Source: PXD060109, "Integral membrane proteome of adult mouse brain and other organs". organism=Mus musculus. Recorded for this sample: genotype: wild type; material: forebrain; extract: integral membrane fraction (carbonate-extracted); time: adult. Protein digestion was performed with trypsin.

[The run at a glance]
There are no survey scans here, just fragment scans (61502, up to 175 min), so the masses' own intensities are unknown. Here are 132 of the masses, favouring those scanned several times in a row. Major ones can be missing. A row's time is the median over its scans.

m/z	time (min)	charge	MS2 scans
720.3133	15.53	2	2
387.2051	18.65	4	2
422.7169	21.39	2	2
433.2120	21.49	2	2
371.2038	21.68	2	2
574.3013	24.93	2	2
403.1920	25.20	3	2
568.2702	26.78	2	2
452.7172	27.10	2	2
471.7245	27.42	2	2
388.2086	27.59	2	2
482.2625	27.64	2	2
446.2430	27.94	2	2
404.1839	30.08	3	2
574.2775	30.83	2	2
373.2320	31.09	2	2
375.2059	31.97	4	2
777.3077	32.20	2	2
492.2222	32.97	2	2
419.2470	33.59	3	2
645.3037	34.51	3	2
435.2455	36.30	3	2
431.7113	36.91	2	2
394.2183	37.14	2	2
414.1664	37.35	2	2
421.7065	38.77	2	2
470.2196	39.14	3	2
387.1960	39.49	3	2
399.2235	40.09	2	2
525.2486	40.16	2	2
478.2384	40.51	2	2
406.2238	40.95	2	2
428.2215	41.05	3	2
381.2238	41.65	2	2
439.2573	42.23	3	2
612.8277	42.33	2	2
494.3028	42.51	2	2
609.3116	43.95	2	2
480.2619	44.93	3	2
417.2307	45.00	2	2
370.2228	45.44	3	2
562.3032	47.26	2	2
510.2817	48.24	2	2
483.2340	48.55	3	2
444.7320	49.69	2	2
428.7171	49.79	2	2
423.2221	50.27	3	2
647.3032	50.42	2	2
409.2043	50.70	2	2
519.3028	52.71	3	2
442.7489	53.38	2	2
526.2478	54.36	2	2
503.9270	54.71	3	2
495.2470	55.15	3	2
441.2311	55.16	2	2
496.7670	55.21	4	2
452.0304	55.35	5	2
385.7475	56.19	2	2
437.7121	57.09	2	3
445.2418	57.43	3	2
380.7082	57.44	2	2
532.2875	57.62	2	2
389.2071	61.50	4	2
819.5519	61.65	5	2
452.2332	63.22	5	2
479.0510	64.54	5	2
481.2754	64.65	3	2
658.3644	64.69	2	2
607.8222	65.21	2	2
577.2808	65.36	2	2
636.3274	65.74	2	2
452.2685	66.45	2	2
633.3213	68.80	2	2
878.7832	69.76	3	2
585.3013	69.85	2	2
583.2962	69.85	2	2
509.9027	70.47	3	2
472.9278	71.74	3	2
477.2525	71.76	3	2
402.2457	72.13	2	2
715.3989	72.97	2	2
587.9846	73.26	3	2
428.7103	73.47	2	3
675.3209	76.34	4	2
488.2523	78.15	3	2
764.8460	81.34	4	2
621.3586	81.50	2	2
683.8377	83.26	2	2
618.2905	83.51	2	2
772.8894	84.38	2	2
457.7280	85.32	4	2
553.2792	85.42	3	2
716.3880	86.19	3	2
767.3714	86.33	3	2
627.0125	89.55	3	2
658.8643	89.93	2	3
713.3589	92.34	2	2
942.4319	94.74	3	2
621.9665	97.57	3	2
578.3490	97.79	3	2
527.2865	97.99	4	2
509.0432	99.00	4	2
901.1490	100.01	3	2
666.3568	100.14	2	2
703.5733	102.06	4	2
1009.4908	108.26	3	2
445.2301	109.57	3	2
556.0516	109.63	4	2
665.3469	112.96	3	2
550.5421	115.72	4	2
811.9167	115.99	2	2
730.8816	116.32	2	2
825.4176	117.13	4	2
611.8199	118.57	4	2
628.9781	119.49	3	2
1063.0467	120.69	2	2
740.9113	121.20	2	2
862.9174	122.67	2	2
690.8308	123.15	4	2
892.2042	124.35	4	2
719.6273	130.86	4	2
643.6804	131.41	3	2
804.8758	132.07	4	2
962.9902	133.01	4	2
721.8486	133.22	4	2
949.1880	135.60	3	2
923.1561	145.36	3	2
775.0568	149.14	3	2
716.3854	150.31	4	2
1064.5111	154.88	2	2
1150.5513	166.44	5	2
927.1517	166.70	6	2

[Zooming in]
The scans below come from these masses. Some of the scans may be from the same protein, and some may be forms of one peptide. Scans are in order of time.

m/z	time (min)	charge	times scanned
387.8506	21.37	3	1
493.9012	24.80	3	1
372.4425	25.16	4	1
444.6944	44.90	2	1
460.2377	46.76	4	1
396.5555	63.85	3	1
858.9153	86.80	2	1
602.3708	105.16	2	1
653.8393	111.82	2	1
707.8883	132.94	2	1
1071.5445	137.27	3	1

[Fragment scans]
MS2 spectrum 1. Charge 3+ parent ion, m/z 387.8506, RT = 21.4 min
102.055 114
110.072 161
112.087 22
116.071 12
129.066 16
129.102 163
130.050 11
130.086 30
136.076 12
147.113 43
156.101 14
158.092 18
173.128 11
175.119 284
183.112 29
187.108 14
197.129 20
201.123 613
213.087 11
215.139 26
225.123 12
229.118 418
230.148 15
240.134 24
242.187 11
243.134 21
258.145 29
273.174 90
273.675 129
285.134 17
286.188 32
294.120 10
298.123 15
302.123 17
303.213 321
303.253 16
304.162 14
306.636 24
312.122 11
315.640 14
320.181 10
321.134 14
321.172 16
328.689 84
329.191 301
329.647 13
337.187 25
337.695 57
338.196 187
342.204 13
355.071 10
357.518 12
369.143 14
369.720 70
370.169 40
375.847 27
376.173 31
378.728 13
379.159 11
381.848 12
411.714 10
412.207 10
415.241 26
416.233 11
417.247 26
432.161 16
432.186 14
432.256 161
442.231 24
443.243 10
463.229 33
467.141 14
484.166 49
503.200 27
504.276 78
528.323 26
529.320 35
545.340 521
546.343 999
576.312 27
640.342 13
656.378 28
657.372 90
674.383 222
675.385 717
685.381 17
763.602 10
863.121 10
Interpreted peaks:
| m/z | ion |
|---|---|
| 147.113 | y1 +K |
| 303.213 | y2 +R |
| 432.256 | y3 +E |
| 545.340 | y4 +L |
| 273.174 | y4++ |
| 674.383 | y5 +E |
| 337.695 | y5++ |
| 129.102 | y1-H2O |
| 130.086 | y1-NH3 |
| 286.188 | y2-NH3 |
| 656.378 | y5-H2O |
| 328.689 | y5-H2O++ |
| 102.055 | a1 |
| 381.848 | p-H2O+++ |
| 112.087 | imm R-NH3 |
Matches:
1. EDDQELERK - firm

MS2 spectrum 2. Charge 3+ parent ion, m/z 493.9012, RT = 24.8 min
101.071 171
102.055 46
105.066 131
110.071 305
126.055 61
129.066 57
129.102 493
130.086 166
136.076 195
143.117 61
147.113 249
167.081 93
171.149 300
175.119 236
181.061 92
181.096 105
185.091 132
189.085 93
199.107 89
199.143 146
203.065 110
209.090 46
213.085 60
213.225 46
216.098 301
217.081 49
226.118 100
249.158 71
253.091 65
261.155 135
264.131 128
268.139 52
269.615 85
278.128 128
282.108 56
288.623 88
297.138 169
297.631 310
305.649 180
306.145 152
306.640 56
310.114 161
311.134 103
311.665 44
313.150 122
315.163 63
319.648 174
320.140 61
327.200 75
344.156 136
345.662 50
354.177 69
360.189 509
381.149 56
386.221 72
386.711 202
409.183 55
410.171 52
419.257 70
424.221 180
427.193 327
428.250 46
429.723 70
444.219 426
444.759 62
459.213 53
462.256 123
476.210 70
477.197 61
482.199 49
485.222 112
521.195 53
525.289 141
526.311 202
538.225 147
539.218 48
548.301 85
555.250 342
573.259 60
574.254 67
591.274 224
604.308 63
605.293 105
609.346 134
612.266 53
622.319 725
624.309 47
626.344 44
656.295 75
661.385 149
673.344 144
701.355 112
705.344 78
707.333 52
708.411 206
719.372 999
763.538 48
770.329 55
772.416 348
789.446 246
Interpreted peaks: no assignments
Matches: no peptide assigned

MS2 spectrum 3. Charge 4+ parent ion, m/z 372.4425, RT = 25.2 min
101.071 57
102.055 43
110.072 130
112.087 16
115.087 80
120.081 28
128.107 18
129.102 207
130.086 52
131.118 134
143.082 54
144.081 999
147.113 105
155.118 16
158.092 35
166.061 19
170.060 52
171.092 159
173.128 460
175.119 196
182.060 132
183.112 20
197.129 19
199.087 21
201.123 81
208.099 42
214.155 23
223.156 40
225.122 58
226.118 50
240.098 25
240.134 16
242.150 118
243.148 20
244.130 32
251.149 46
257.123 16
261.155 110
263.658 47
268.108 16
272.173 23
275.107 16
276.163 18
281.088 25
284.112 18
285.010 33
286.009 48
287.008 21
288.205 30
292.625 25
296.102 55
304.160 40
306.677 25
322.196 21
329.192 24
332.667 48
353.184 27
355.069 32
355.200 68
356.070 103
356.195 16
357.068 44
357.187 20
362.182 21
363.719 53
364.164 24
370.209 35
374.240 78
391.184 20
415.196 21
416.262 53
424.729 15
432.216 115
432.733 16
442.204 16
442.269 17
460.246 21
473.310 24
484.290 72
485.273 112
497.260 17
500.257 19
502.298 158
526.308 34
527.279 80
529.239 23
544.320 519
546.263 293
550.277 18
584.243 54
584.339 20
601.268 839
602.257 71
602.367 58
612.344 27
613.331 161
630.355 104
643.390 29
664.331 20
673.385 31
Interpreted peaks:
| m/z | ion |
|---|---|
| 175.119 | y1 +R |
| 276.163 | y2 +T |
| 664.331 | y5 +HHN |
| 332.667 | y5++ |
| 424.729 | y7++ +AL |
| 460.246 | y8++ +A |
| 251.149 | b2 +HI |
| 158.092 | y1-NH3 |
| 362.182 | b3-H2O |
| 223.156 | a2 |
| 102.055 | imm E |
| 110.072 | imm H |
| 112.087 | imm R-NH3 |
Matches:
1. HIETSAALHHNTR - good
Looks chimeric with: AAVQLNK [z=2] - b2 143.082, y1 147.113, b3 242.150, y2 261.155, b4 370.209, y3 374.240, y4 502.298

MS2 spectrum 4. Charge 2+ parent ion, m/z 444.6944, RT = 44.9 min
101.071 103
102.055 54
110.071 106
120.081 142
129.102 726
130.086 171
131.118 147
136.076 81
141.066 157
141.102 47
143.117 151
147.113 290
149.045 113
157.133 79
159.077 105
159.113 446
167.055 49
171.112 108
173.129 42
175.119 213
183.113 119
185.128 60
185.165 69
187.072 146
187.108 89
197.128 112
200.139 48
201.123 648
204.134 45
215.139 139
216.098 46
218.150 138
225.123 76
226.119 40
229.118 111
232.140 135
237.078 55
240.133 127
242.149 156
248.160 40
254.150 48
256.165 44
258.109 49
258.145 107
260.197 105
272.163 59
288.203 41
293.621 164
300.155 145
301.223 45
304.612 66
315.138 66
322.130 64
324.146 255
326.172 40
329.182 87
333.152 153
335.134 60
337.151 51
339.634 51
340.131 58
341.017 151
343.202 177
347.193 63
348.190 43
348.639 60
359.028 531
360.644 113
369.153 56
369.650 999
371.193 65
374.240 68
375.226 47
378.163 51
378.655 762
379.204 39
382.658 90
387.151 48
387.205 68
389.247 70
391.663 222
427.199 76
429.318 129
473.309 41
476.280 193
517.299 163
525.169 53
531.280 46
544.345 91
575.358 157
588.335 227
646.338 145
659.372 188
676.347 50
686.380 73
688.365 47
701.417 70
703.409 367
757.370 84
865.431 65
Interpreted peaks: no assignments
Matches: no peptide assigned
Several fragments fit a peptide of similar m/z: ADLAAVEAK [z=2] - y1 147.113, b2 187.072, y2 218.150, b3 300.155, y3 347.193, b4 371.193, y5 517.299, y6 588.335, y7 701.417

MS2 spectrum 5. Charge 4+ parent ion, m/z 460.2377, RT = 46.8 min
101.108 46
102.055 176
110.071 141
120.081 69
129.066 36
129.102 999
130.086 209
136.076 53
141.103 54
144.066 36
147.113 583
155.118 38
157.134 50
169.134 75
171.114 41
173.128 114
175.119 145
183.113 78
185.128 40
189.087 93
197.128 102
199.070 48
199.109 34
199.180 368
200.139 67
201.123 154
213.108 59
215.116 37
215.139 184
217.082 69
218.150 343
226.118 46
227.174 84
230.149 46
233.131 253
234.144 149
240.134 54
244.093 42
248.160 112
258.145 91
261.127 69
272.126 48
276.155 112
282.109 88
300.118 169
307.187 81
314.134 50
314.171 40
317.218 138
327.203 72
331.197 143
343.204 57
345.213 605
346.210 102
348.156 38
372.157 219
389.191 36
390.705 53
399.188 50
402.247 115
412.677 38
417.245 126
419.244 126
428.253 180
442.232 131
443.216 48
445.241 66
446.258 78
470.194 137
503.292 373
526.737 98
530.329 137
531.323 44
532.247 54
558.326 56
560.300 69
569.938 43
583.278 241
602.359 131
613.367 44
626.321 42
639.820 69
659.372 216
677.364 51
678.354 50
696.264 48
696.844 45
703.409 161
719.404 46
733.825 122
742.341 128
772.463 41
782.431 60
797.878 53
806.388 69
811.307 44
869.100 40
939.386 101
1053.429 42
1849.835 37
Interpreted peaks:
| m/z | ion |
|---|---|
| 147.113 | y1 +K |
| 218.150 | y2 +A |
| 317.218 | y3 +V |
| 446.258 | y4 +E |
| 560.300 | y5 +N |
| 742.341 | y13++ |
| 806.388 | y14++ +K |
| 227.174 | b2 +II |
| 583.278 | b10++ |
| 389.191 | b10+++ |
| 639.820 | b11++ +L |
| 696.844 | b12++ +N |
| 129.102 | y1-H2O |
| 130.086 | y1-NH3 |
| 200.139 | y2-H2O |
| 201.123 | y2-NH3 |
| 428.253 | y4-H2O |
| 733.825 | y13-NH3++ |
| 797.878 | y14-NH3++ |
| 169.134 | b3-H2O++ |
| 199.180 | a2 |
| 101.108 | imm K |
| 102.055 | imm E |
| 110.071 | imm H |
Matches:
1. IIKDGEQHEDLNEVAK - firm
Looks chimeric with: M(+15.99)LTINPSK [z=2] - y2 234.144, b2 261.127, y3 331.197, y4 445.241, y5 558.326, y6 659.372

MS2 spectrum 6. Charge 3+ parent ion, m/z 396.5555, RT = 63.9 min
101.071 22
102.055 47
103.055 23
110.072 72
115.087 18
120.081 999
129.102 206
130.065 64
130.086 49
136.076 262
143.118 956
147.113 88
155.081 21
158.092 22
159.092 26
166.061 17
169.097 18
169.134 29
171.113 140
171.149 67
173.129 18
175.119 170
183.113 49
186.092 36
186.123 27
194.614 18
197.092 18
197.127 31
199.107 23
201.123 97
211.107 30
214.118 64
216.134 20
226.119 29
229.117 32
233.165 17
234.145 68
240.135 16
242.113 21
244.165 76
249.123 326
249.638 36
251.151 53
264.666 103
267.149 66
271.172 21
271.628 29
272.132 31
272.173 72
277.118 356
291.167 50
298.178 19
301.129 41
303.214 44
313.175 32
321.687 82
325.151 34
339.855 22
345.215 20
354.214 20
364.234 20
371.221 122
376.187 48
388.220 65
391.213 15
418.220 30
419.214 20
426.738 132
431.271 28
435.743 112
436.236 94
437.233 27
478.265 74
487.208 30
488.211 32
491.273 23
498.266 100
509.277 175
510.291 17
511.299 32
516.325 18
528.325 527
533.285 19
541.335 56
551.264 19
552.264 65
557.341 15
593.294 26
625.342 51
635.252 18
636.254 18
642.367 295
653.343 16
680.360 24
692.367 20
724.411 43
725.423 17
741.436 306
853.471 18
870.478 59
Interpreted peaks:
| m/z | ion |
|---|---|
| 175.119 | y1 +R |
| 303.214 | y2 +K |
| 431.271 | y3 +Q |
| 528.325 | y4 +P |
| 264.666 | y4++ |
| 642.367 | y5 +N |
| 321.687 | y5++ |
| 741.436 | y6 +V |
| 371.221 | y6++ |
| 870.478 | y7 +E |
| 435.743 | y7++ |
| 509.277 | y8++ +F |
| 339.855 | y8+++ |
| 171.113 | b2 +GL |
| 158.092 | y1-NH3 |
| 511.299 | y4-NH3 |
| 625.342 | y5-NH3 |
| 313.175 | y5-NH3++ |
| 724.411 | y6-NH3 |
| 426.738 | y7-H2O++ |
| 498.266 | b9-H2O++ |
| 143.118 | a2 |
| 186.123 | int VN-CO |
| 201.123 | int EV-CO |
| 211.107 | int EV-H2O |
| 214.118 | int VN |
| 226.119 | int PQ |
| 229.117 | int EV |
| 249.123 | int FE-CO |
| 277.118 | int FE |
| 354.214 | int PQK |
| 376.187 | int FEV |
| 101.071 | imm Q |
| 102.055 | imm E |
| 120.081 | imm F |
Matches:
1. GLFEVNPQKR - firm

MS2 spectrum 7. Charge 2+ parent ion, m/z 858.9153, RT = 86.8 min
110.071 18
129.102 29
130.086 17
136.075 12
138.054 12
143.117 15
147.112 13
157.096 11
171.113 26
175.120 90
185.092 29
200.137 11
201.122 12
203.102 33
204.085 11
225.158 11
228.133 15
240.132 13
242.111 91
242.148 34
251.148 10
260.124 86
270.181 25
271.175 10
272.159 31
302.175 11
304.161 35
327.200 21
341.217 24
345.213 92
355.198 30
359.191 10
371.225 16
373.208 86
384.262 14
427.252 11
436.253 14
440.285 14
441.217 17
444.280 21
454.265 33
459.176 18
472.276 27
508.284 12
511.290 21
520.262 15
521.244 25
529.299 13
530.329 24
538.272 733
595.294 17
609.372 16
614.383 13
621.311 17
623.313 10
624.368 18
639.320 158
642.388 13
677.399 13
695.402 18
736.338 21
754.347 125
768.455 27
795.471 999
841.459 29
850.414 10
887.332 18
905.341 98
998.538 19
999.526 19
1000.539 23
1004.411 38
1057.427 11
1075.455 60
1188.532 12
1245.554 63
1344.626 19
Interpreted peaks:
| m/z | ion |
|---|---|
| 175.120 | y1 +R |
| 304.161 | y2 +E |
| 441.217 | y3 +H |
| 538.272 | y4 +P |
| 639.320 | y5 +T |
| 754.347 | y6 +D |
| 905.341 | y7 +C(+47.98) |
| 1004.411 | y8 +V |
| 1075.455 | y9 +A |
| 1188.532 | y10 +L |
| 1245.554 | y11 +G |
| 1344.626 | y12 +V |
| 203.102 | b2 +TT |
| 260.124 | b3 +G |
| 373.208 | b4 +L |
| 472.276 | b5 +V |
| 529.299 | b6 +G |
| 642.388 | b7 +L |
| 520.262 | y4-H2O |
| 521.244 | y4-NH3 |
| 621.311 | y5-H2O |
| 736.338 | y6-H2O |
| 887.332 | y7-H2O |
| 1057.427 | y9-H2O |
| 185.092 | b2-H2O |
| 242.111 | b3-H2O |
| 355.198 | b4-H2O |
| 454.265 | b5-H2O |
| 511.290 | b6-H2O |
| 624.368 | b7-H2O |
| 695.402 | b8-H2O |
| 345.213 | a4 |
| 444.280 | a5 |
| 614.383 | a7 |
| 129.102 | int VG-CO |
| 143.117 | int GL-CO |
| 157.096 | int VG |
| 171.113 | int GL |
| 242.148 | int GLA |
| 270.181 | int GLV |
| 272.159 | int TGL |
| 327.200 | int GLVG |
| 341.217 | int VGLA |
| 110.071 | imm H |
Matches:
1. TTGLVGLAVC(+47.98)DTPHER - good

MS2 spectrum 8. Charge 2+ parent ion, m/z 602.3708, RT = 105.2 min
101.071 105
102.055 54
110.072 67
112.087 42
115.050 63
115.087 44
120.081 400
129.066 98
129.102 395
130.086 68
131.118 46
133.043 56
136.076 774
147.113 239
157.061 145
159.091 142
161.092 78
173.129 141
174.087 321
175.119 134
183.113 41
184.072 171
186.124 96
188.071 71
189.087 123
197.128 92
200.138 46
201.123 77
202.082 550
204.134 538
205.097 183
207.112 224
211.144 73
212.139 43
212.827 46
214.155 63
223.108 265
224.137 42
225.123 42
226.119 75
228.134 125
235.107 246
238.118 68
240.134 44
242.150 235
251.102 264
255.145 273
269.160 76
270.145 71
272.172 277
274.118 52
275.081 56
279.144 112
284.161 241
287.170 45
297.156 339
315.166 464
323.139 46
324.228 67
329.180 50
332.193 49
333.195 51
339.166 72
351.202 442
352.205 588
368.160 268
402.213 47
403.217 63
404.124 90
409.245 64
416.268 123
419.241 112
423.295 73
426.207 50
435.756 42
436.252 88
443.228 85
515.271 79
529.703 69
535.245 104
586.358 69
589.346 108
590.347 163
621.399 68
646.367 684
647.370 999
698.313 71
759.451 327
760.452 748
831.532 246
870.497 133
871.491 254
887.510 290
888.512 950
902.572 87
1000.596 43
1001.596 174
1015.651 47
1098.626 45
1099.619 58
Interpreted peaks:
| m/z | ion |
|---|---|
| 147.113 | y1 +K |
| 409.245 | y3 +YV |
| 621.399 | y5 +IV |
| 831.532 | y7 +PI |
| 416.268 | y7++ |
| 902.572 | y8 +A |
| 1015.651 | y9 +L |
| 189.087 | b2 +TS |
| 129.102 | y1-H2O |
| 130.086 | y1-NH3 |
| 284.161 | b3-H2O |
| 161.092 | a2 |
| 136.076 | imm Y |
Matches:
1. TSLAPIIVYVK - good

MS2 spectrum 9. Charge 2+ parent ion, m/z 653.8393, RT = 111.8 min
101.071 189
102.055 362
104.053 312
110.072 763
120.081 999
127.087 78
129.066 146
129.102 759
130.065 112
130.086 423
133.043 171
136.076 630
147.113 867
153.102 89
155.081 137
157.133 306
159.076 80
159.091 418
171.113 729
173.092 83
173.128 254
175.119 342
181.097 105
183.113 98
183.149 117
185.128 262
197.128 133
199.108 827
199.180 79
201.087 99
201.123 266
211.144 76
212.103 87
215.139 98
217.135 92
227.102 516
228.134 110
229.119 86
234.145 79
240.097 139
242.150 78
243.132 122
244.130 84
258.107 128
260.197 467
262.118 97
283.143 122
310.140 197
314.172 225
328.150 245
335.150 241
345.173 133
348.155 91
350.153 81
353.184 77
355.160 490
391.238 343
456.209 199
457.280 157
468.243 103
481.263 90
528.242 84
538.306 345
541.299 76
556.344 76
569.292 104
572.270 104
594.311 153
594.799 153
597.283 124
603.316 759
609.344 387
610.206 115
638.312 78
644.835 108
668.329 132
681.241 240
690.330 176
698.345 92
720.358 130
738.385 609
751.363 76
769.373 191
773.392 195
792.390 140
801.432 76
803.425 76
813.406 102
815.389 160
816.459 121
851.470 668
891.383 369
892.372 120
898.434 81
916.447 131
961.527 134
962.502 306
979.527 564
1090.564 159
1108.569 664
Interpreted peaks:
| m/z | ion |
|---|---|
| 147.113 | y1 +K |
| 260.197 | y2 +L |
| 391.238 | y3 +M |
| 538.306 | y4 +F |
| 609.344 | y5 +A |
| 738.385 | y6 +E |
| 851.470 | y7 +L |
| 979.527 | y8 +Q |
| 1108.569 | y9 +E |
| 603.316 | y10++ +P |
| 199.108 | b2 +TP |
| 328.150 | b3 +E |
| 456.209 | b4 +Q |
| 569.292 | b5 +L |
| 769.373 | b7 +EA |
| 916.447 | b8 +F |
| 129.102 | y1-H2O |
| 130.086 | y1-NH3 |
| 962.502 | y8-NH3 |
| 481.263 | y8-H2O++ |
| 1090.564 | y9-H2O |
| 594.311 | y10-H2O++ |
| 594.799 | y10-NH3++ |
| 181.097 | b2-H2O |
| 310.140 | b3-H2O |
| 751.363 | b7-H2O |
| 898.434 | b8-H2O |
| 171.113 | a2 |
| 541.299 | a5 |
| 644.835 | p-H2O++ |
| 173.092 | int EA-CO |
| 201.087 | int EA |
| 215.139 | int LE-CO |
| 227.102 | int PE |
| 240.097 | int EQ-H2O |
| 242.150 | int QL |
| 243.132 | int LE |
| 258.107 | int EQ |
| 314.172 | int LEA |
| 348.155 | int EAF |
| 350.153 | int AFM |
| 355.160 | int PEQ |
| 468.243 | int PEQL |
| 668.329 | int PEQLEA |
| 101.071 | imm Q |
| 102.055 | imm E |
| 104.053 | imm M |
| 120.081 | imm F |
Matches:
1. TPEQLEAFMLK - firm

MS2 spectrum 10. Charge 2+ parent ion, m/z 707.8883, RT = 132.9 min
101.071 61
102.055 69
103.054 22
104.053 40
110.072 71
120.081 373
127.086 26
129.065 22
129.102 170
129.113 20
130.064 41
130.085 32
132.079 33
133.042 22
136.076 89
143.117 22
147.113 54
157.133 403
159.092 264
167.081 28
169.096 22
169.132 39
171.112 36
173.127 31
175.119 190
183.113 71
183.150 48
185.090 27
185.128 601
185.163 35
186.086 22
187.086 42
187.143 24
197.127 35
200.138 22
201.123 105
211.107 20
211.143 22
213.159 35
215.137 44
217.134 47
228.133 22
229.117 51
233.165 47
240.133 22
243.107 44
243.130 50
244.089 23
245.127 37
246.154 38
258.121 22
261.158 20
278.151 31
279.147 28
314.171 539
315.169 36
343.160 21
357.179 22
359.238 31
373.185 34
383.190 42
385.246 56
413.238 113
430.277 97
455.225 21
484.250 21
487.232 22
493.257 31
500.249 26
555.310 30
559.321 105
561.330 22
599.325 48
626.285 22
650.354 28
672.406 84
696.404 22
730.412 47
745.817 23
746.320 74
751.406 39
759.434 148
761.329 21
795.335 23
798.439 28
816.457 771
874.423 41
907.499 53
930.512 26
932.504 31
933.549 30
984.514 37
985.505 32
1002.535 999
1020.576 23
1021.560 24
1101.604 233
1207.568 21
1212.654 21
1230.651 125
Interpreted peaks:
| m/z | ion |
|---|---|
| 175.119 | y1 +R |
| 246.154 | y2 +A |
| 359.238 | y3 +L |
| 430.277 | y4 +A |
| 559.321 | y5 +E |
| 672.406 | y6 +L |
| 759.434 | y7 +S |
| 816.457 | y8 +G |
| 1002.535 | y9 +W |
| 1101.604 | y10 +V |
| 1230.651 | y11 +E |
| 185.128 | b2 +AL |
| 314.171 | b3 +E |
| 413.238 | b4 +V |
| 599.325 | b5 +W |
| 985.505 | b9 |
| 798.439 | y8-H2O |
| 984.514 | y9-H2O |
| 493.257 | y9-NH3++ |
| 157.133 | a2 |
| 385.246 | a4 |
| 173.127 | int SL-CO |
| 183.113 | int SL-H2O |
| 201.123 | int SL |
| 211.107 | int EV-H2O |
| 229.117 | int EV |
| 102.055 | imm E |
| 129.113 | imm R |
| 159.092 | imm W |
Matches:
1. ALEVWGSLEALAR - firm

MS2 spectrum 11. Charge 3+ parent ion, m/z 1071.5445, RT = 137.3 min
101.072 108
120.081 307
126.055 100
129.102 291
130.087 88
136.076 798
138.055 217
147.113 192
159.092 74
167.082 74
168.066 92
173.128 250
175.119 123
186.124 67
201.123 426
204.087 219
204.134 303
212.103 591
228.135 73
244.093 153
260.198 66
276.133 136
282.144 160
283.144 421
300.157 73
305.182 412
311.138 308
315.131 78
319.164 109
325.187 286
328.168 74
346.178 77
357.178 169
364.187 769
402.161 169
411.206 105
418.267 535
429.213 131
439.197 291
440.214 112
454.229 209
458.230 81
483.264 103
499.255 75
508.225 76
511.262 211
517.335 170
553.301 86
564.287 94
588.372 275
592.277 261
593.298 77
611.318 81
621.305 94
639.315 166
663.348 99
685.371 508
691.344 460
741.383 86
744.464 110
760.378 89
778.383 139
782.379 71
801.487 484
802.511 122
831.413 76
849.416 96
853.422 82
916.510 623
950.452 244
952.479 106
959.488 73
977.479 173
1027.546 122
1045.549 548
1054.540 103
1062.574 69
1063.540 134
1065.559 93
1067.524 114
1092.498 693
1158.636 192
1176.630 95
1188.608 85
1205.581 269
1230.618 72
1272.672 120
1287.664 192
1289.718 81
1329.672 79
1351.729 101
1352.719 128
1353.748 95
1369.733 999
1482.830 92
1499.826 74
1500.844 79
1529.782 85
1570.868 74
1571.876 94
Interpreted peaks:
| m/z | ion |
|---|---|
| 147.113 | y1 +K |
| 204.134 | y2 +G |
| 305.182 | y3 +T |
| 418.267 | y4 +L |
| 517.335 | y5 +V |
| 588.372 | y6 +A |
| 744.464 | y8 +GV |
| 801.487 | y9 +G |
| 916.510 | y10 +N(+0.98) |
| 1045.549 | y11 +E |
| 1158.636 | y12 +I |
| 1272.672 | y13 +N |
| 1369.733 | y14 +P |
| 685.371 | y14++ |
| 1482.830 | y15 +L |
| 1287.664 | y25++ |
| 201.123 | b2 +SI |
| 364.187 | b3 +Y |
| 639.315 | b5 +FQ |
| 1067.524 | b9 |
| 129.102 | y1-H2O |
| 130.087 | y1-NH3 |
| 186.124 | y2-H2O |
| 1027.546 | y11-H2O |
| 1351.729 | y14-H2O |
| 1352.719 | y14-NH3 |
| 1230.618 | y24-NH3++ |
| 346.178 | b3-H2O |
| 621.305 | b5-H2O |
| 173.128 | a2 |
| 611.318 | a5 |
| 212.103 | int PN |
| 228.135 | int NI |
| 244.093 | int QD |
| 276.133 | int FQ |
| 282.144 | int PPS |
| 283.144 | int YF-CO |
| 311.138 | int YF |
| 315.131 | int AQD |
| 325.187 | int LPN |
| 357.178 | int QDL |
| 402.161 | int SAQD |
| 429.213 | int PPSF |
| 439.197 | int YFQ |
| 440.214 | int DLPN |
| 454.229 | int QDLP |
| 592.277 | int PPSFY |
| 691.344 | int PPSFYV |
| 101.072 | imm Q |
| 120.081 | imm F |
| 136.076 | imm Y |
Matches:
1. SIYFQPPSFYVSAQDLPNIEN(+0.98)GGVAVLTGK - firm

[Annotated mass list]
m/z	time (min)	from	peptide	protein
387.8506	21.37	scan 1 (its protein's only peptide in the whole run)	EDDQELERK	Polr1d (rests on one peptide)
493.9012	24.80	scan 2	not assigned	-
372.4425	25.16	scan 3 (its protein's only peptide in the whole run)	HIETSAALHHNTR	Rem2 (rests on one peptide)
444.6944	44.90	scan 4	not assigned	-
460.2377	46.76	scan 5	IIKDGEQHEDLNEVAK	Aifm1
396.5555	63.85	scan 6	GLFEVNPQKR	Apmap
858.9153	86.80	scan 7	TTGLVGLAVC(+47.98)DTPHER	Ndufa5
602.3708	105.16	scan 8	TSLAPIIVYVK	Cacnb2
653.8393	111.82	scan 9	TPEQLEAFMLK	Slc30a9
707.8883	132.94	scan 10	ALEVWGSLEALAR	Slc30a9
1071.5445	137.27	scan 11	SIYFQPPSFYVSAQDLPNIEN(+0.98)GGVAVLTGK	Aifm1

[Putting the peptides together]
- Scans 5 and 11: 2 peptides of Apoptosis-inducing factor 1, mitochondrial (Aifm1, Q9Z0X1). These scans cover residues 201-230 and 590-605 of its 612 residues.
- Scans 9 and 10: 2 peptides of Proton-coupled zinc antiporter SLC30A9, mitochondrial (Slc30a9, Q5IRJ6). These scans cover residues 176-188 and 522-532 of its 567 residues.